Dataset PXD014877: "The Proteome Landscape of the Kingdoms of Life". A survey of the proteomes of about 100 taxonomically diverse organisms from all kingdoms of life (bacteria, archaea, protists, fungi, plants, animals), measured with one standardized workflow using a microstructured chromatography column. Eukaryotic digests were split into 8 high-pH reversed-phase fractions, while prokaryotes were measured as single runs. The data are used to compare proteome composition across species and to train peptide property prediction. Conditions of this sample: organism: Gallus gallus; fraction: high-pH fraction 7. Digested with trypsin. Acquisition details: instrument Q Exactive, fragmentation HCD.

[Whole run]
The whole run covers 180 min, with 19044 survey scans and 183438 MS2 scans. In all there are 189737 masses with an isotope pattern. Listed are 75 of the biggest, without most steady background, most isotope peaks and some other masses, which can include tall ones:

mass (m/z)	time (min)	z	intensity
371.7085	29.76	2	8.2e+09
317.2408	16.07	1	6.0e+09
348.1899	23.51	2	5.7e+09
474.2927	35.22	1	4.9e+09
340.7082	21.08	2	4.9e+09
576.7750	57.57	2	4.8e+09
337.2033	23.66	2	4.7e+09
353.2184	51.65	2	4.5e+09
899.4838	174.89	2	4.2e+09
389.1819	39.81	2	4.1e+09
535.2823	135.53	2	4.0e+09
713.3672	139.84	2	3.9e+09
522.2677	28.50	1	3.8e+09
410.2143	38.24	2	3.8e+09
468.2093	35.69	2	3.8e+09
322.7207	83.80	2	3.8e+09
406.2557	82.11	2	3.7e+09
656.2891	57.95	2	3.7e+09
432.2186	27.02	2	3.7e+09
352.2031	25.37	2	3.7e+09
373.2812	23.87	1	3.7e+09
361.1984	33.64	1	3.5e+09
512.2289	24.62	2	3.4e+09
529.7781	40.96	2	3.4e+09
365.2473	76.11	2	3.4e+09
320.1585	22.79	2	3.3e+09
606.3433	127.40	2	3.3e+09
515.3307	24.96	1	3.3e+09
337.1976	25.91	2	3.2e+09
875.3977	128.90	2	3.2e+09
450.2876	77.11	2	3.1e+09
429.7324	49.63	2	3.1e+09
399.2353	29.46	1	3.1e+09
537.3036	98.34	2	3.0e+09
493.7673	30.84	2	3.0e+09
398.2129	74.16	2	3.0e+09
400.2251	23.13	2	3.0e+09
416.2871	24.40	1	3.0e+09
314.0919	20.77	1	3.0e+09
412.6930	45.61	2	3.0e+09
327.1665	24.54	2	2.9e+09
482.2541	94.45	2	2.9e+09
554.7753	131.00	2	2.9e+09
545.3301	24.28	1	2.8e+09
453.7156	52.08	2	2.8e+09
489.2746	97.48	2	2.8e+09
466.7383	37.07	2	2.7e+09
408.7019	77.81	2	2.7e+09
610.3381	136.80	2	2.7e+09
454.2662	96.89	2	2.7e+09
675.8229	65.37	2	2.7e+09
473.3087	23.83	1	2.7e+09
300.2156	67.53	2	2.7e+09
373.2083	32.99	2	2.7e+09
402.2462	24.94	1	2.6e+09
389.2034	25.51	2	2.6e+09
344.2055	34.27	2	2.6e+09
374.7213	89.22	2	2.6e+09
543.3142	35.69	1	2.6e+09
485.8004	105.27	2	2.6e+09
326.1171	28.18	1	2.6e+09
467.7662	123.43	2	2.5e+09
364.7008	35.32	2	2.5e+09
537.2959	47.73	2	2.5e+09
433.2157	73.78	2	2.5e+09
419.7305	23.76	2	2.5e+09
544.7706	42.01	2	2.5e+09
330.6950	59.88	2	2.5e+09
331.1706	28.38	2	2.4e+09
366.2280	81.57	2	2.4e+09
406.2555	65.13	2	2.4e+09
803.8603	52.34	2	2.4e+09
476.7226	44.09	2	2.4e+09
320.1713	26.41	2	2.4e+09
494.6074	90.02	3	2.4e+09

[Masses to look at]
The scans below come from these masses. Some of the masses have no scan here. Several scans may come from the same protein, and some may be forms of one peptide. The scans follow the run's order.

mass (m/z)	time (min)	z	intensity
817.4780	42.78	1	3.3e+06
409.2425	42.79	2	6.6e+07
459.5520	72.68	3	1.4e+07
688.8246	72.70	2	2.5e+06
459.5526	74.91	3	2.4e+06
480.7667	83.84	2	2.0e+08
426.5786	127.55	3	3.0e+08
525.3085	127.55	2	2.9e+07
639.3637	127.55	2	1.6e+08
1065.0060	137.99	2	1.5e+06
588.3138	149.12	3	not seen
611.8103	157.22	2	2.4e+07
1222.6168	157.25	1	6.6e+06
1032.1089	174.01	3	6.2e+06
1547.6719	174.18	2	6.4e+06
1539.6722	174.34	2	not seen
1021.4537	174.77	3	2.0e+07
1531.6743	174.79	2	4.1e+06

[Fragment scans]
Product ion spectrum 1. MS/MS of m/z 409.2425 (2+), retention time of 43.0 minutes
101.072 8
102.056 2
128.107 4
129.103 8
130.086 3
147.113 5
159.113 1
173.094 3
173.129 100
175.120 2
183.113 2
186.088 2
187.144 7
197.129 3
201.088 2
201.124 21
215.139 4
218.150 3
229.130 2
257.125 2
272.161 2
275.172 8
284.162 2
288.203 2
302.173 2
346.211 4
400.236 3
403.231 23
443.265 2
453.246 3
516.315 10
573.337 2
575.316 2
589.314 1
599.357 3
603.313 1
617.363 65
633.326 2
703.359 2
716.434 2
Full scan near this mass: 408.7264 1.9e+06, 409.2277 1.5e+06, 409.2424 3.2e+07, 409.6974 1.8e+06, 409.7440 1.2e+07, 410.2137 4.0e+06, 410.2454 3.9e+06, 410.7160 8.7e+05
Best hit: TVTLGAGAK
Probability: 0.99
Competing matches: nothing close
Source protein: Nucleophosmin (NPM1, P16039)
Fragment matches: 173.129 [a2], 617.363 [y7], 403.231 [y5], 201.124 [b2], 516.315 [y6], 129.103 [y1-H2O], 275.172 [y3], 187.144 [internal TL-CO], 147.113 [y1], 346.211 [y4], 215.139 [internal TL], 130.086 [y1-NH3], 400.236 [p-H2O²⁺], 599.357 [y7-H2O], 197.129 [internal TL-H2O], 218.150 [y2], 716.434 [y8], 302.173 [b3], 272.161 [internal TLG], 257.125 [internal GAGA], 284.162 [b3-H2O], 183.113 [b2-H2O], 186.088 [internal GAG]

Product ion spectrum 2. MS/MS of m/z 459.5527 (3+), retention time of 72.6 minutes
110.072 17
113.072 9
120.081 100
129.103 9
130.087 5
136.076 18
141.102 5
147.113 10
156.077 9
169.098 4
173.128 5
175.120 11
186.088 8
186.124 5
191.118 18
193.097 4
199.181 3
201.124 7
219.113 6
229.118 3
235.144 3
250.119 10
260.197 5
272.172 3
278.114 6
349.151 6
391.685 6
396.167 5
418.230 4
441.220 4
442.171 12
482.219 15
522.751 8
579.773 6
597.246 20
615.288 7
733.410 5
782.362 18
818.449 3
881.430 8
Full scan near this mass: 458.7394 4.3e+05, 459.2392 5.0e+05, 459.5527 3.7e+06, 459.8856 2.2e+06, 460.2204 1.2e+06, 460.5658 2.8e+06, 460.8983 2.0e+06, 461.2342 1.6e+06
Best hit: FANYVK(+58.01)NC(+57.02)FR
Probability: 0.75
Competing matches: nothing close
Source protein: Nucleophosmin (NPM1, P16039), if the peptide is right
Fragment matches: 120.081 [imm(F)], 782.362 [y5], 191.118 [a2], 136.076 [imm(Y)], 482.219 [y3], 175.120 [y1], 250.119 [internal NY-CO], 881.430 [y6], 186.088 [internal AN], 522.751 [y7²⁺], 615.288 [y9²⁺], 349.151 [internal ANY], 219.113 [b2], 278.114 [internal NY], 579.773 [y8²⁺], 391.685 [y5²⁺], 441.220 [y6²⁺]

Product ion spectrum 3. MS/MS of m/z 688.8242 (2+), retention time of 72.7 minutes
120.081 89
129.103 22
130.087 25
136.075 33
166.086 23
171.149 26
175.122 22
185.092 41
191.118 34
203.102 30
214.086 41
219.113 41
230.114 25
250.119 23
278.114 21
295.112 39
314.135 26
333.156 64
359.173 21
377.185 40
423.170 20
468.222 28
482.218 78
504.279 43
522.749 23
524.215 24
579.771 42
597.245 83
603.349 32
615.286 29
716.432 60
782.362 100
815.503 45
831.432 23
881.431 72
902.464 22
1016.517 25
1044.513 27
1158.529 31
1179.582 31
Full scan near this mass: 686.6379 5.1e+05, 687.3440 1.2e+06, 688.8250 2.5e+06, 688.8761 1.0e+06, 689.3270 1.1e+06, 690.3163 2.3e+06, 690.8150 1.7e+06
Best hit: FANYVK(+58.01)NC(+57.02)FR
Probability: 0.75
Competing matches: nothing close
Source protein: Nucleophosmin (NPM1, P16039), if the peptide is right
Fragment matches: 782.362 [y5], 120.081 [imm(F)], 482.218 [y3], 881.431 [y6], 333.156 [b3], 579.771 [y8²⁺], 219.113 [b2], 377.185 [internal NYV], 191.118 [a2], 136.075 [imm(Y)], 1158.529 [y8], 615.286 [y9²⁺], 250.119 [internal NY-CO], 522.749 [y7²⁺], 175.122 [y1], 278.114 [internal NY]

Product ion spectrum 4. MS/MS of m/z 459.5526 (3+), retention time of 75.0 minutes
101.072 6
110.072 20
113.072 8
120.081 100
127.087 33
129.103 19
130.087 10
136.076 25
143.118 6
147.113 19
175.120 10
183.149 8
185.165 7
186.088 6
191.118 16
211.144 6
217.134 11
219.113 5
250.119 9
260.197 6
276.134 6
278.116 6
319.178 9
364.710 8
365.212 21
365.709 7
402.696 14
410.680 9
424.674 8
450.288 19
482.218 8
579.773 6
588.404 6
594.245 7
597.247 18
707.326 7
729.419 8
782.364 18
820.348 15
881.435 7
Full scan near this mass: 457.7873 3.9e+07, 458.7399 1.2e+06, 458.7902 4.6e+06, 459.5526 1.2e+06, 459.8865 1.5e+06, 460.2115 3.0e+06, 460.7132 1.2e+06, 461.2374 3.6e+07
Best hit: FANYVK(+58.01)NC(+57.02)FR
Probability: 0.70
Competing matches: nothing close
Source protein: Nucleophosmin (NPM1, P16039), if the peptide is right
Fragment matches: 120.081 [imm(F)], 136.076 [imm(Y)], 782.364 [y5], 191.118 [a2], 175.120 [y1], 482.218 [y3], 881.435 [y6], 579.773 [y8²⁺], 219.113 [b2]

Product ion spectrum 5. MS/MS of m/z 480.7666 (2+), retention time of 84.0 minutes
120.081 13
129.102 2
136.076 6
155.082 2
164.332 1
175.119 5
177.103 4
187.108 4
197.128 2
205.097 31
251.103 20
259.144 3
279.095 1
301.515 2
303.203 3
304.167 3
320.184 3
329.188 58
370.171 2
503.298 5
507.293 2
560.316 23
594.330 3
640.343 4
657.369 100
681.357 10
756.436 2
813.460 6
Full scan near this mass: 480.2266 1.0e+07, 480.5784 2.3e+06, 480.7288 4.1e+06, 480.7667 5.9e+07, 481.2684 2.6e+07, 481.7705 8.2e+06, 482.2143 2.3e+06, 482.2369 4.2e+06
Best hit: FGVPGSQLR
Probability: 0.98
Competing matches: nothing close
Source protein: m7GpppX diphosphatase (DCPS, A0A8V0ZXK0)
Fragment matches: 657.369 [y6], 329.188 [y6²⁺], 205.097 [b2], 560.316 [y5], 120.081 [imm(F)], 813.460 [y8], 175.119 [y1], 503.298 [y4], 640.343 [y6-NH3], 177.103 [a2], 304.167 [b3], 320.184 [y6-H2O²⁺], 197.128 [internal VP], 155.082 [internal PG], 756.436 [y7], 370.171 [internal PGSQ]

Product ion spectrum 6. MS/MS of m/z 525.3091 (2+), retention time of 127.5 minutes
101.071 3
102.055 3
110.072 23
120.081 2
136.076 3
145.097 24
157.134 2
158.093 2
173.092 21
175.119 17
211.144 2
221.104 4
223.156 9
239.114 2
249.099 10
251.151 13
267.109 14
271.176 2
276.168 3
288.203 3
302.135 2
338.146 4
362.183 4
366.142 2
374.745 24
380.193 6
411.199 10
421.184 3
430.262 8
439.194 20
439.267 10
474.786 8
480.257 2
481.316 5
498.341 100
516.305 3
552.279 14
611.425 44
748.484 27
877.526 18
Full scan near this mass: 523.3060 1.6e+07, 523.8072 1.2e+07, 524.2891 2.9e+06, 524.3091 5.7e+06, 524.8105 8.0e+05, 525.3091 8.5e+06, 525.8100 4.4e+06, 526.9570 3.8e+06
Best hit: TAEHLPLLR
Probability: 0.99
Competing matches: nothing close
Source protein: m7GpppX diphosphatase (DCPS, A0A8V0ZXK0)
Fragment matches: 498.341 [y4], 611.425 [y5], 748.484 [y6], 374.745 [y6²⁺], 145.097 [a2], 110.072 [imm(H)], 173.092 [b2], 439.194 [b4], 877.526 [y7], 175.119 [y1], 267.109 [internal EH], 552.279 [b5], 251.151 [internal HL], 411.199 [a4], 249.099 [internal EH-H2O], 439.267 [y7²⁺], 223.156 [internal HL-CO], 474.786 [y8²⁺], 430.262 [y7-H2O²⁺], 380.193 [internal EHL], 481.316 [y4-NH3], 338.146 [internal AEH], 362.183 [internal EHL-H2O], 516.305 [p-H2O²⁺], 102.055 [imm(E)], 421.184 [b4-H2O], 288.203 [y2], 302.135 [b3], 239.114 [internal EH-CO], 158.093 [y1-NH3], 211.144 [internal LP], 271.176 [y2-NH3]

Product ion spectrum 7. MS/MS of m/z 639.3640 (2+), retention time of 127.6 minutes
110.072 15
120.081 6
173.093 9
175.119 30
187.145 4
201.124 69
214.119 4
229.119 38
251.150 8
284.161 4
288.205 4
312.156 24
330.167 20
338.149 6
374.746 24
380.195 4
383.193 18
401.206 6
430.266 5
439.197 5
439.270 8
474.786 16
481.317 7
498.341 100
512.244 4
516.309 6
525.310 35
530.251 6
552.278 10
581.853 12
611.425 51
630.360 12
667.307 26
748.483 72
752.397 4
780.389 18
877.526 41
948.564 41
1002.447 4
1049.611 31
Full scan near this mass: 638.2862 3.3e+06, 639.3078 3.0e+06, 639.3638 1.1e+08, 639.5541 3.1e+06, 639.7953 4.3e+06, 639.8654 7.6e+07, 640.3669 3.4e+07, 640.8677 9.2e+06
Against scan 6, this peptide measures about 228.11 Da heavier. The two peak together, so the shorter may have broken off the longer in the ion source. The peaks in common include scan 6's y2, y4, y5, y6, y6²⁺, y7, y7²⁺ and y8²⁺. Moved by the same mass: scan 6's b2 to 401.206 (b4 here), b3 to 530.251 (b5 here), b4 to 667.307 (b6 here), b5 to 780.389 (b7 here).
Best hit: DLTAEHLPLLR
Probability: 0.99
Competing matches: nothing close
Source protein: m7GpppX diphosphatase (DCPS, A0A8V0ZXK0)
Fragment matches: 498.341 [y4], 748.483 [y6], 201.124 [a2], 611.425 [y5], 877.526 [y7], 948.564 [y8], 229.119 [b2], 525.310 [y9²⁺], 1049.611 [y9], 175.119 [y1], 667.307 [b6], 312.156 [b3-H2O], 374.746 [y6²⁺], 330.167 [b3], 780.389 [b7], 383.193 [b4-H2O], 474.786 [y8²⁺], 110.072 [imm(H)], 581.853 [y10²⁺], 630.360 [p-H2O²⁺], 173.093 [internal TA], 439.270 [y7²⁺], 251.150 [internal HL], 481.317 [y4-NH3], 338.149 [internal AEH], 530.251 [b5], 401.206 [b4], 516.309 [y9-H2O²⁺], 430.266 [y7-H2O²⁺], 439.197 [internal TAEH], 288.205 [y2], 752.397 [a7], 380.195 [internal EHL]

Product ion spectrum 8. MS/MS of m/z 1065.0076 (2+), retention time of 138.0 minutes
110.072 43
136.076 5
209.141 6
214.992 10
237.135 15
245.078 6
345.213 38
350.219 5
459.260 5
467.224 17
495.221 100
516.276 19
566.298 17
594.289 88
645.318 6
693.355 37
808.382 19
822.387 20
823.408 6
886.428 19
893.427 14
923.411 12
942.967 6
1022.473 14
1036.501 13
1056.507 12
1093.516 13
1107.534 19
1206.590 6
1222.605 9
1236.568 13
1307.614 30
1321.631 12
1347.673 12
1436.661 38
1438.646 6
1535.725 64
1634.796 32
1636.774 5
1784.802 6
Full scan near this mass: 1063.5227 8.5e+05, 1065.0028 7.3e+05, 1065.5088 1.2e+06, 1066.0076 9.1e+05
Best hit: DELHVVEAEALDYEGNPTK
Probability: 0.99
Competing matches: nothing close
Source protein: Nucleophosmin (NPM1, P16039)
Fragment matches: 495.221 [b4], 594.289 [b5], 1535.725 [y14], 110.072 [imm(H)], 345.213 [y3], 1436.661 [y13], 693.355 [b6], 1634.796 [y15], 1307.614 [y12], 822.387 [b7], 516.276 [y5], 808.382 [y7], 1107.534 [y10], 886.428 [y16²⁺], 467.224 [a4], 237.135 [internal HV], 893.427 [b8], 1022.473 [b9], 1236.568 [y11], 1093.516 [b10], 1036.501 [y9], 923.411 [y8], 1056.507 [p-NH3²⁺], 1321.631 [b12], 645.318 [y6], 209.141 [internal HV-CO], 1784.802 [b16], 1206.590 [b11], 942.967 [y17²⁺], 245.078 [b2], 136.076 [imm(Y)], 459.260 [y4], 350.219 [internal LHV]

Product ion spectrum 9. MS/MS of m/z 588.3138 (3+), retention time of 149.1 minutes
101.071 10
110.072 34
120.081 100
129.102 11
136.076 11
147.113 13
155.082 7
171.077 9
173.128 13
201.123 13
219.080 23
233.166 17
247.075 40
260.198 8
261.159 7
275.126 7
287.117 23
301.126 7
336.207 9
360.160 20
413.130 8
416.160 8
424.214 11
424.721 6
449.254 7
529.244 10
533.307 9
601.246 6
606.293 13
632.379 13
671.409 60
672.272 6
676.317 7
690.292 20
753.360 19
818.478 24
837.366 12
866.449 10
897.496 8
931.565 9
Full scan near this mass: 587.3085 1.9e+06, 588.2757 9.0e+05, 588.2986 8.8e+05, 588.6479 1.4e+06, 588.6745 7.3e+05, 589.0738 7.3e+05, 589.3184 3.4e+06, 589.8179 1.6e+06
Best hit: GPLRPQTFLFGC(+57.02)ELK
Probability: 0.99
Competing matches: nothing close
Source protein: Nucleophosmin (NPM1, P16039)
Fragment matches: 120.081 [imm(F)], 753.360 [y6], 606.293 [y5], 147.113 [y1], 129.102 [y1-H2O], 866.449 [y7], 101.071 [imm(Q)], 260.198 [y2], 897.496 [b8], 155.082 [b2], 449.254 [b8²⁺], 424.721 [y7-H2O²⁺]

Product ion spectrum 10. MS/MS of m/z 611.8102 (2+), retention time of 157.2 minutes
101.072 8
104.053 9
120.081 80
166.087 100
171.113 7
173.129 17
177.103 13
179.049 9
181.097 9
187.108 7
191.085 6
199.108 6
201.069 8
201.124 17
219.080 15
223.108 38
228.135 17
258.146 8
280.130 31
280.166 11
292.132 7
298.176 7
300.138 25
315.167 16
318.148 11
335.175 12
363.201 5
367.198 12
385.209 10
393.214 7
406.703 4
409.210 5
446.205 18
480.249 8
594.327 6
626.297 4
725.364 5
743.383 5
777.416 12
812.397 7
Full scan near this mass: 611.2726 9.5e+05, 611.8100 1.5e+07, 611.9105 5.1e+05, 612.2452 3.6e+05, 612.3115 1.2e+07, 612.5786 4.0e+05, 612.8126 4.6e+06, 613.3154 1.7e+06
Best hit: MSVQPTVSLGGF
Probability: 0.99
Competing matches: nothing close
Source protein: Nucleophosmin (NPM1, P16039)
Fragment matches: 166.087 [y1], 120.081 [imm(F)], 223.108 [y2], 280.130 [y3], 300.138 [b3-H2O], 446.205 [b4], 173.129 [internal TV-CO], 201.124 [internal TV], 228.135 [internal VQ], 315.167 [internal SVQ], 219.080 [b2], 777.416 [y8], 280.166 [internal PTV-H2O], 318.148 [b3], 385.209 [internal PTVS], 181.097 [internal PT-H2O], 104.053 [imm(M)], 258.146 [internal SLG], 201.069 [b2-H2O], 101.072 [imm(Q)], 480.249 [y5], 187.108 [internal SV], 171.113 [internal LG], 298.176 [internal PTV], 393.214 [y4], 812.397 [b8-H2O], 191.085 [a2], 199.108 [internal PT], 743.383 [b7], 725.364 [b7-H2O], 626.297 [b6-H2O]

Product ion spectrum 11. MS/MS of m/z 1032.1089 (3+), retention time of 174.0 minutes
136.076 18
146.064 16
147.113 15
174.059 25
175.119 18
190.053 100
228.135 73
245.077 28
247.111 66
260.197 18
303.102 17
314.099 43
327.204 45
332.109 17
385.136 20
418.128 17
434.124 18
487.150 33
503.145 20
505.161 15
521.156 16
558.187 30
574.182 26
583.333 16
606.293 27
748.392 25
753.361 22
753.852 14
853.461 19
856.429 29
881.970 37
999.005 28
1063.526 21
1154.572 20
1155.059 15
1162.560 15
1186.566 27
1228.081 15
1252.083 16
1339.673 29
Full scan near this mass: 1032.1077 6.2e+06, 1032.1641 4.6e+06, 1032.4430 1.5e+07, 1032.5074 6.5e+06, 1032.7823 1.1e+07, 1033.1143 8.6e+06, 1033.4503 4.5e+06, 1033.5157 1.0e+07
Best hit: (+42.01)-MEDSAM(+15.99)DMESM(+15.99)GPLRPQTFLFGC(+57.02)ELK
Probability: 0.40
Competing matches: (+42.01)-M(+15.99)EDSAMDMESM(+15.99)GPLRPQTFLFGC(+57.02)ELK - 0.40; (+42.01)-MEDSAMDM(+15.99)ESM(+15.99)GPLRPQTFLFGC(+57.02)ELK - 0.05
Too few site-determining ions to place the modification firmly.
Source protein: Nucleophosmin (NPM1, P16039)
Fragment matches (best match): 314.099 [internal EDS-H2O], 881.970 [y15²⁺], 487.150 [b4-H2O], 558.187 [b5-H2O], 1339.673 [y11], 999.005 [y17²⁺], 1186.566 [y20²⁺], 606.293 [y5], 174.059 [b1], 748.392 [y12²⁺], 753.361 [y6], 1063.526 [y18²⁺], 853.461 [y14²⁺], 260.197 [y2], 418.128 [b3], 332.109 [internal EDS], 303.102 [b2], 146.064 [a1], 147.113 [y1], 505.161 [b4]

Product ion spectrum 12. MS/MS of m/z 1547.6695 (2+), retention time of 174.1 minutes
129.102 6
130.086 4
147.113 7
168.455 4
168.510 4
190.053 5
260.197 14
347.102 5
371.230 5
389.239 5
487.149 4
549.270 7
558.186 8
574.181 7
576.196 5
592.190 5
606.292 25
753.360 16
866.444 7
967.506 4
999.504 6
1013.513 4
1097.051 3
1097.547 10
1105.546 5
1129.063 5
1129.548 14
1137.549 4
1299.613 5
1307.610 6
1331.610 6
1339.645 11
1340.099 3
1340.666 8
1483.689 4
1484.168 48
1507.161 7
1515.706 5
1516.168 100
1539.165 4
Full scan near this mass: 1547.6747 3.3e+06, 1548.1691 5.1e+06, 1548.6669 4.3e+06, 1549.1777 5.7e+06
Best hit: (+42.01)-MEDSAM(+15.99)DMESM(+15.99)GPLRPQTFLFGC(+57.02)ELK
Probability: 0.25
Competing matches: (+42.01)-MEDSAM(+15.99)DM(+15.99)ESMGPLRPQTFLFGC(+57.02)ELK - 0.25; (+42.01)-MEDSAMDM(+15.99)ESM(+15.99)GPLRPQTFLFGC(+57.02)ELK - 0.20; (+42.01)-M(+15.99)EDSAMDM(+15.99)ESMGPLRPQTFLFGC(+57.02)ELK - 0.10
Too few site-determining ions to place the modification firmly.
Source protein: Nucleophosmin (NPM1, P16039), if the peptide is right
Fragment matches (best match): 606.292 [y5], 753.360 [y6], 260.197 [y2], 558.186 [b5-H2O], 147.113 [y1], 549.270 [y4], 866.444 [y7], 129.102 [y1-H2O], 576.196 [b5], 389.239 [y3], 371.230 [y3-H2O], 347.102 [internal GC(+57.02)E], 1539.165 [p-NH3²⁺], 487.149 [b4-H2O], 130.086 [y1-NH3], 1013.513 [y8]

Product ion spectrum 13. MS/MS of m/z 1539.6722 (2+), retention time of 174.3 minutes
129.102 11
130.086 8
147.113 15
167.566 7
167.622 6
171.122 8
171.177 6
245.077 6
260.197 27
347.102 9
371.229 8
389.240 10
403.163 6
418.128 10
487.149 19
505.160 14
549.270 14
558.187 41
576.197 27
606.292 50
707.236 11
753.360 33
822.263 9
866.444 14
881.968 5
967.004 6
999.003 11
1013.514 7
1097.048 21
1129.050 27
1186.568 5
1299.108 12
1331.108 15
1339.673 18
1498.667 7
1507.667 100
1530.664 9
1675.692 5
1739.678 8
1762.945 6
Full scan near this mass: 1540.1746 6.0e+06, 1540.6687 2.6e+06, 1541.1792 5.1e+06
Against scan 9, the neutral mass is about 1315.41 Da heavier. Shared peaks include that scan's y1, y2, y5, y6 and y7.
Best hit: (+42.01)-MEDSAMDMESM(+15.99)GPLRPQTFLFGC(+57.02)ELK
Probability: 0.80
Competing matches: (+42.01)-MEDSAMDM(+15.99)ESMGPLRPQTFLFGC(+57.02)ELK - 0.20
Too few site-determining ions to place the modification firmly.
Source protein: Nucleophosmin (NPM1, P16039)
Fragment matches (best match): 1507.667 [p-CH4SO²⁺], 606.292 [y5], 558.187 [b5-H2O], 753.360 [y6], 260.197 [y2], 576.197 [b5], 1129.050 [y19²⁺], 1097.048 [y19-CH4SO²⁺], 487.149 [b4-H2O], 1339.673 [y11], 1331.108 [y23²⁺], 147.113 [y1], 549.270 [y4], 866.444 [y7], 505.160 [b4], 1299.108 [y23-CH4SO²⁺], 129.102 [y1-H2O], 999.003 [y17²⁺], 707.236 [b6], 389.240 [y3], 418.128 [b3], 1530.664 [p-H2O²⁺], 822.263 [b7], 347.102 [internal GC(+57.02)E], 1739.678 [b15], 371.229 [y3-H2O], 130.086 [y1-NH3], 1013.514 [y8], 245.077 [internal ED], 967.004 [y17-CH4SO²⁺], 1762.945 [y15], 403.163 [internal C(+57.02)EL], 1186.568 [y20²⁺], 881.968 [y15²⁺]

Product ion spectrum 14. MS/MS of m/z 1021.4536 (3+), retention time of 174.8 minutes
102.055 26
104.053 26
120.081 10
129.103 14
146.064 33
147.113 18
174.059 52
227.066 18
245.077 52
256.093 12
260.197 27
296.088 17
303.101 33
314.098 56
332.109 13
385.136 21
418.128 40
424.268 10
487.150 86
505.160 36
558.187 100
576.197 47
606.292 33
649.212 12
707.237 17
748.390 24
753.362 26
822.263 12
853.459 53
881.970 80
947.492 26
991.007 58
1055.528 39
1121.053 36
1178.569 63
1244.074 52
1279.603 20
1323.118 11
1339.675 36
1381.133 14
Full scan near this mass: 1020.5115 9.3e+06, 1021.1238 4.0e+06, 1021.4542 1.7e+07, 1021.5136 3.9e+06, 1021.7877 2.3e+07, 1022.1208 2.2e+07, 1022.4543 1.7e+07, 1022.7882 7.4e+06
Compared with scan 9, the neutral mass is about 1299.42 Da heavier. Shared peaks include that scan's y1, y2, y5 and y6.
Best hit: (+42.01)-MEDSAMDMESMGPLRPQTFLFGC(+57.02)ELK
Probability: 0.99
Competing matches: nothing close
Source protein: Nucleophosmin (NPM1, P16039)
Fragment matches: 558.187 [b5-H2O], 487.150 [b4-H2O], 881.970 [y15²⁺], 1178.569 [y20²⁺], 991.007 [y17²⁺], 314.098 [internal EDS-H2O], 853.459 [y14²⁺], 245.077 [internal ED], 1244.074 [y21²⁺], 174.059 [b1], 576.197 [b5], 418.128 [b3], 1055.528 [y18²⁺], 1121.053 [y19²⁺], 1339.675 [y11], 505.160 [b4], 606.292 [y5], 303.101 [b2], 146.064 [a1], 260.197 [y2], 753.362 [y6], 102.055 [imm(E)], 947.492 [y16²⁺], 104.053 [imm(M)], 748.390 [y12²⁺], 1279.603 [y22²⁺], 227.066 [internal ED-H2O], 147.113 [y1], 707.237 [b6], 129.103 [y1-H2O], 332.109 [internal EDS], 822.263 [b7], 1323.118 [y23²⁺], 424.268 [internal GPLR], 120.081 [imm(F)]

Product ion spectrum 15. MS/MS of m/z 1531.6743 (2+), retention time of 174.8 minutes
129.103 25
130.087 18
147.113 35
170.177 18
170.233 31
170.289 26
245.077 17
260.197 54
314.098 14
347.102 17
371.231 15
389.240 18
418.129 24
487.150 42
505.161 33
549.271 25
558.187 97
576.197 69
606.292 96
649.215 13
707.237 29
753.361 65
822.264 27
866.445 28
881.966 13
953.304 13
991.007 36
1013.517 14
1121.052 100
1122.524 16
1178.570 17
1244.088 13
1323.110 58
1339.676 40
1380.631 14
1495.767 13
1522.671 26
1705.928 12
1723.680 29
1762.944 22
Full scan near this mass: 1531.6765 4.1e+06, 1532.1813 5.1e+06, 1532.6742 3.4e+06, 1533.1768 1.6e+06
Same neutral mass as scan 14, at another charge and at about the same time. Shared peaks include that scan's y6, y11, y15²⁺, y17²⁺, y19²⁺, y20²⁺, y21²⁺ and y23²⁺.
Best hit: (+42.01)-MEDSAMDMESMGPLRPQTFLFGC(+57.02)ELK
Probability: 0.99
Competing matches: nothing close
Source protein: Nucleophosmin (NPM1, P16039)
Fragment matches: 1121.052 [y19²⁺], 558.187 [b5-H2O], 606.292 [y5], 576.197 [b5], 753.361 [y6], 1323.110 [y23²⁺], 260.197 [y2], 487.150 [b4-H2O], 1339.676 [y11], 991.007 [y17²⁺], 147.113 [y1], 505.161 [b4], 1723.680 [b15], 707.237 [b6], 866.445 [y7], 822.264 [b7], 1522.671 [p-H2O²⁺], 549.271 [y4], 129.103 [y1-H2O], 418.129 [b3], 1762.944 [y15], 130.087 [y1-NH3], 389.240 [y3], 245.077 [internal ED], 347.102 [internal GC(+57.02)E], 1178.570 [y20²⁺], 371.231 [y3-H2O], 1013.517 [y8], 1380.631 [y24²⁺], 953.304 [b8], 1244.088 [y21²⁺], 881.966 [y15²⁺], 1495.767 [y12]

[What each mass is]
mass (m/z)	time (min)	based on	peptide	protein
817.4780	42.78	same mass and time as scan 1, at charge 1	TVTLGAGAK	NPM1
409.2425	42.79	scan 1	TVTLGAGAK	NPM1
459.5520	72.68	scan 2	FANYVK(+58.01)NC(+57.02)FR (uncertain)	NPM1, if the peptide is right
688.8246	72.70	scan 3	FANYVK(+58.01)NC(+57.02)FR (uncertain)	NPM1, if the peptide is right
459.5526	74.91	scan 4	FANYVK(+58.01)NC(+57.02)FR (uncertain)	NPM1, if the peptide is right
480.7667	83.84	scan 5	FGVPGSQLR	DCPS
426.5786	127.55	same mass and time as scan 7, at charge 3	DLTAEHLPLLR	DCPS
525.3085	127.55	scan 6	TAEHLPLLR	DCPS
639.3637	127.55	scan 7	DLTAEHLPLLR	DCPS
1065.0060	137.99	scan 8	DELHVVEAEALDYEGNPTK	NPM1
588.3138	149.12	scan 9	GPLRPQTFLFGC(+57.02)ELK	NPM1
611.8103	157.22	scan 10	MSVQPTVSLGGF	NPM1
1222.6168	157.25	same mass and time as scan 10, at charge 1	MSVQPTVSLGGF	NPM1
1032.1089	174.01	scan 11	(+42.01)-MEDSAM(+15.99)DMESM(+15.99)GPLRPQTFLFGC(+57.02)ELK (site uncertain)	NPM1
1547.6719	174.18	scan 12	(+42.01)-MEDSAM(+15.99)DMESM(+15.99)GPLRPQTFLFGC(+57.02)ELK (only a guess)	NPM1, if the peptide is right
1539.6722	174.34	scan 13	(+42.01)-MEDSAMDMESM(+15.99)GPLRPQTFLFGC(+57.02)ELK (site uncertain)	NPM1
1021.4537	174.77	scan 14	(+42.01)-MEDSAMDMESMGPLRPQTFLFGC(+57.02)ELK	NPM1
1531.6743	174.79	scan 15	(+42.01)-MEDSAMDMESMGPLRPQTFLFGC(+57.02)ELK	NPM1

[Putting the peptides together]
- Scans 1, 8, 9, 10, 11, 13, 14 and 15: 5 peptides of Nucleophosmin (NPM1, P16039). These scans cover residues 1-26, 48-75 and 83-94 of its 294 residues. Scans 2, 3, 4 and 12 may belong here too.
- Scans 5, 6 and 7: 3 peptides of m7GpppX diphosphatase (DCPS, A0A8V0ZXK0). These scans cover residues 212-222 and 236-244 of its 317 residues.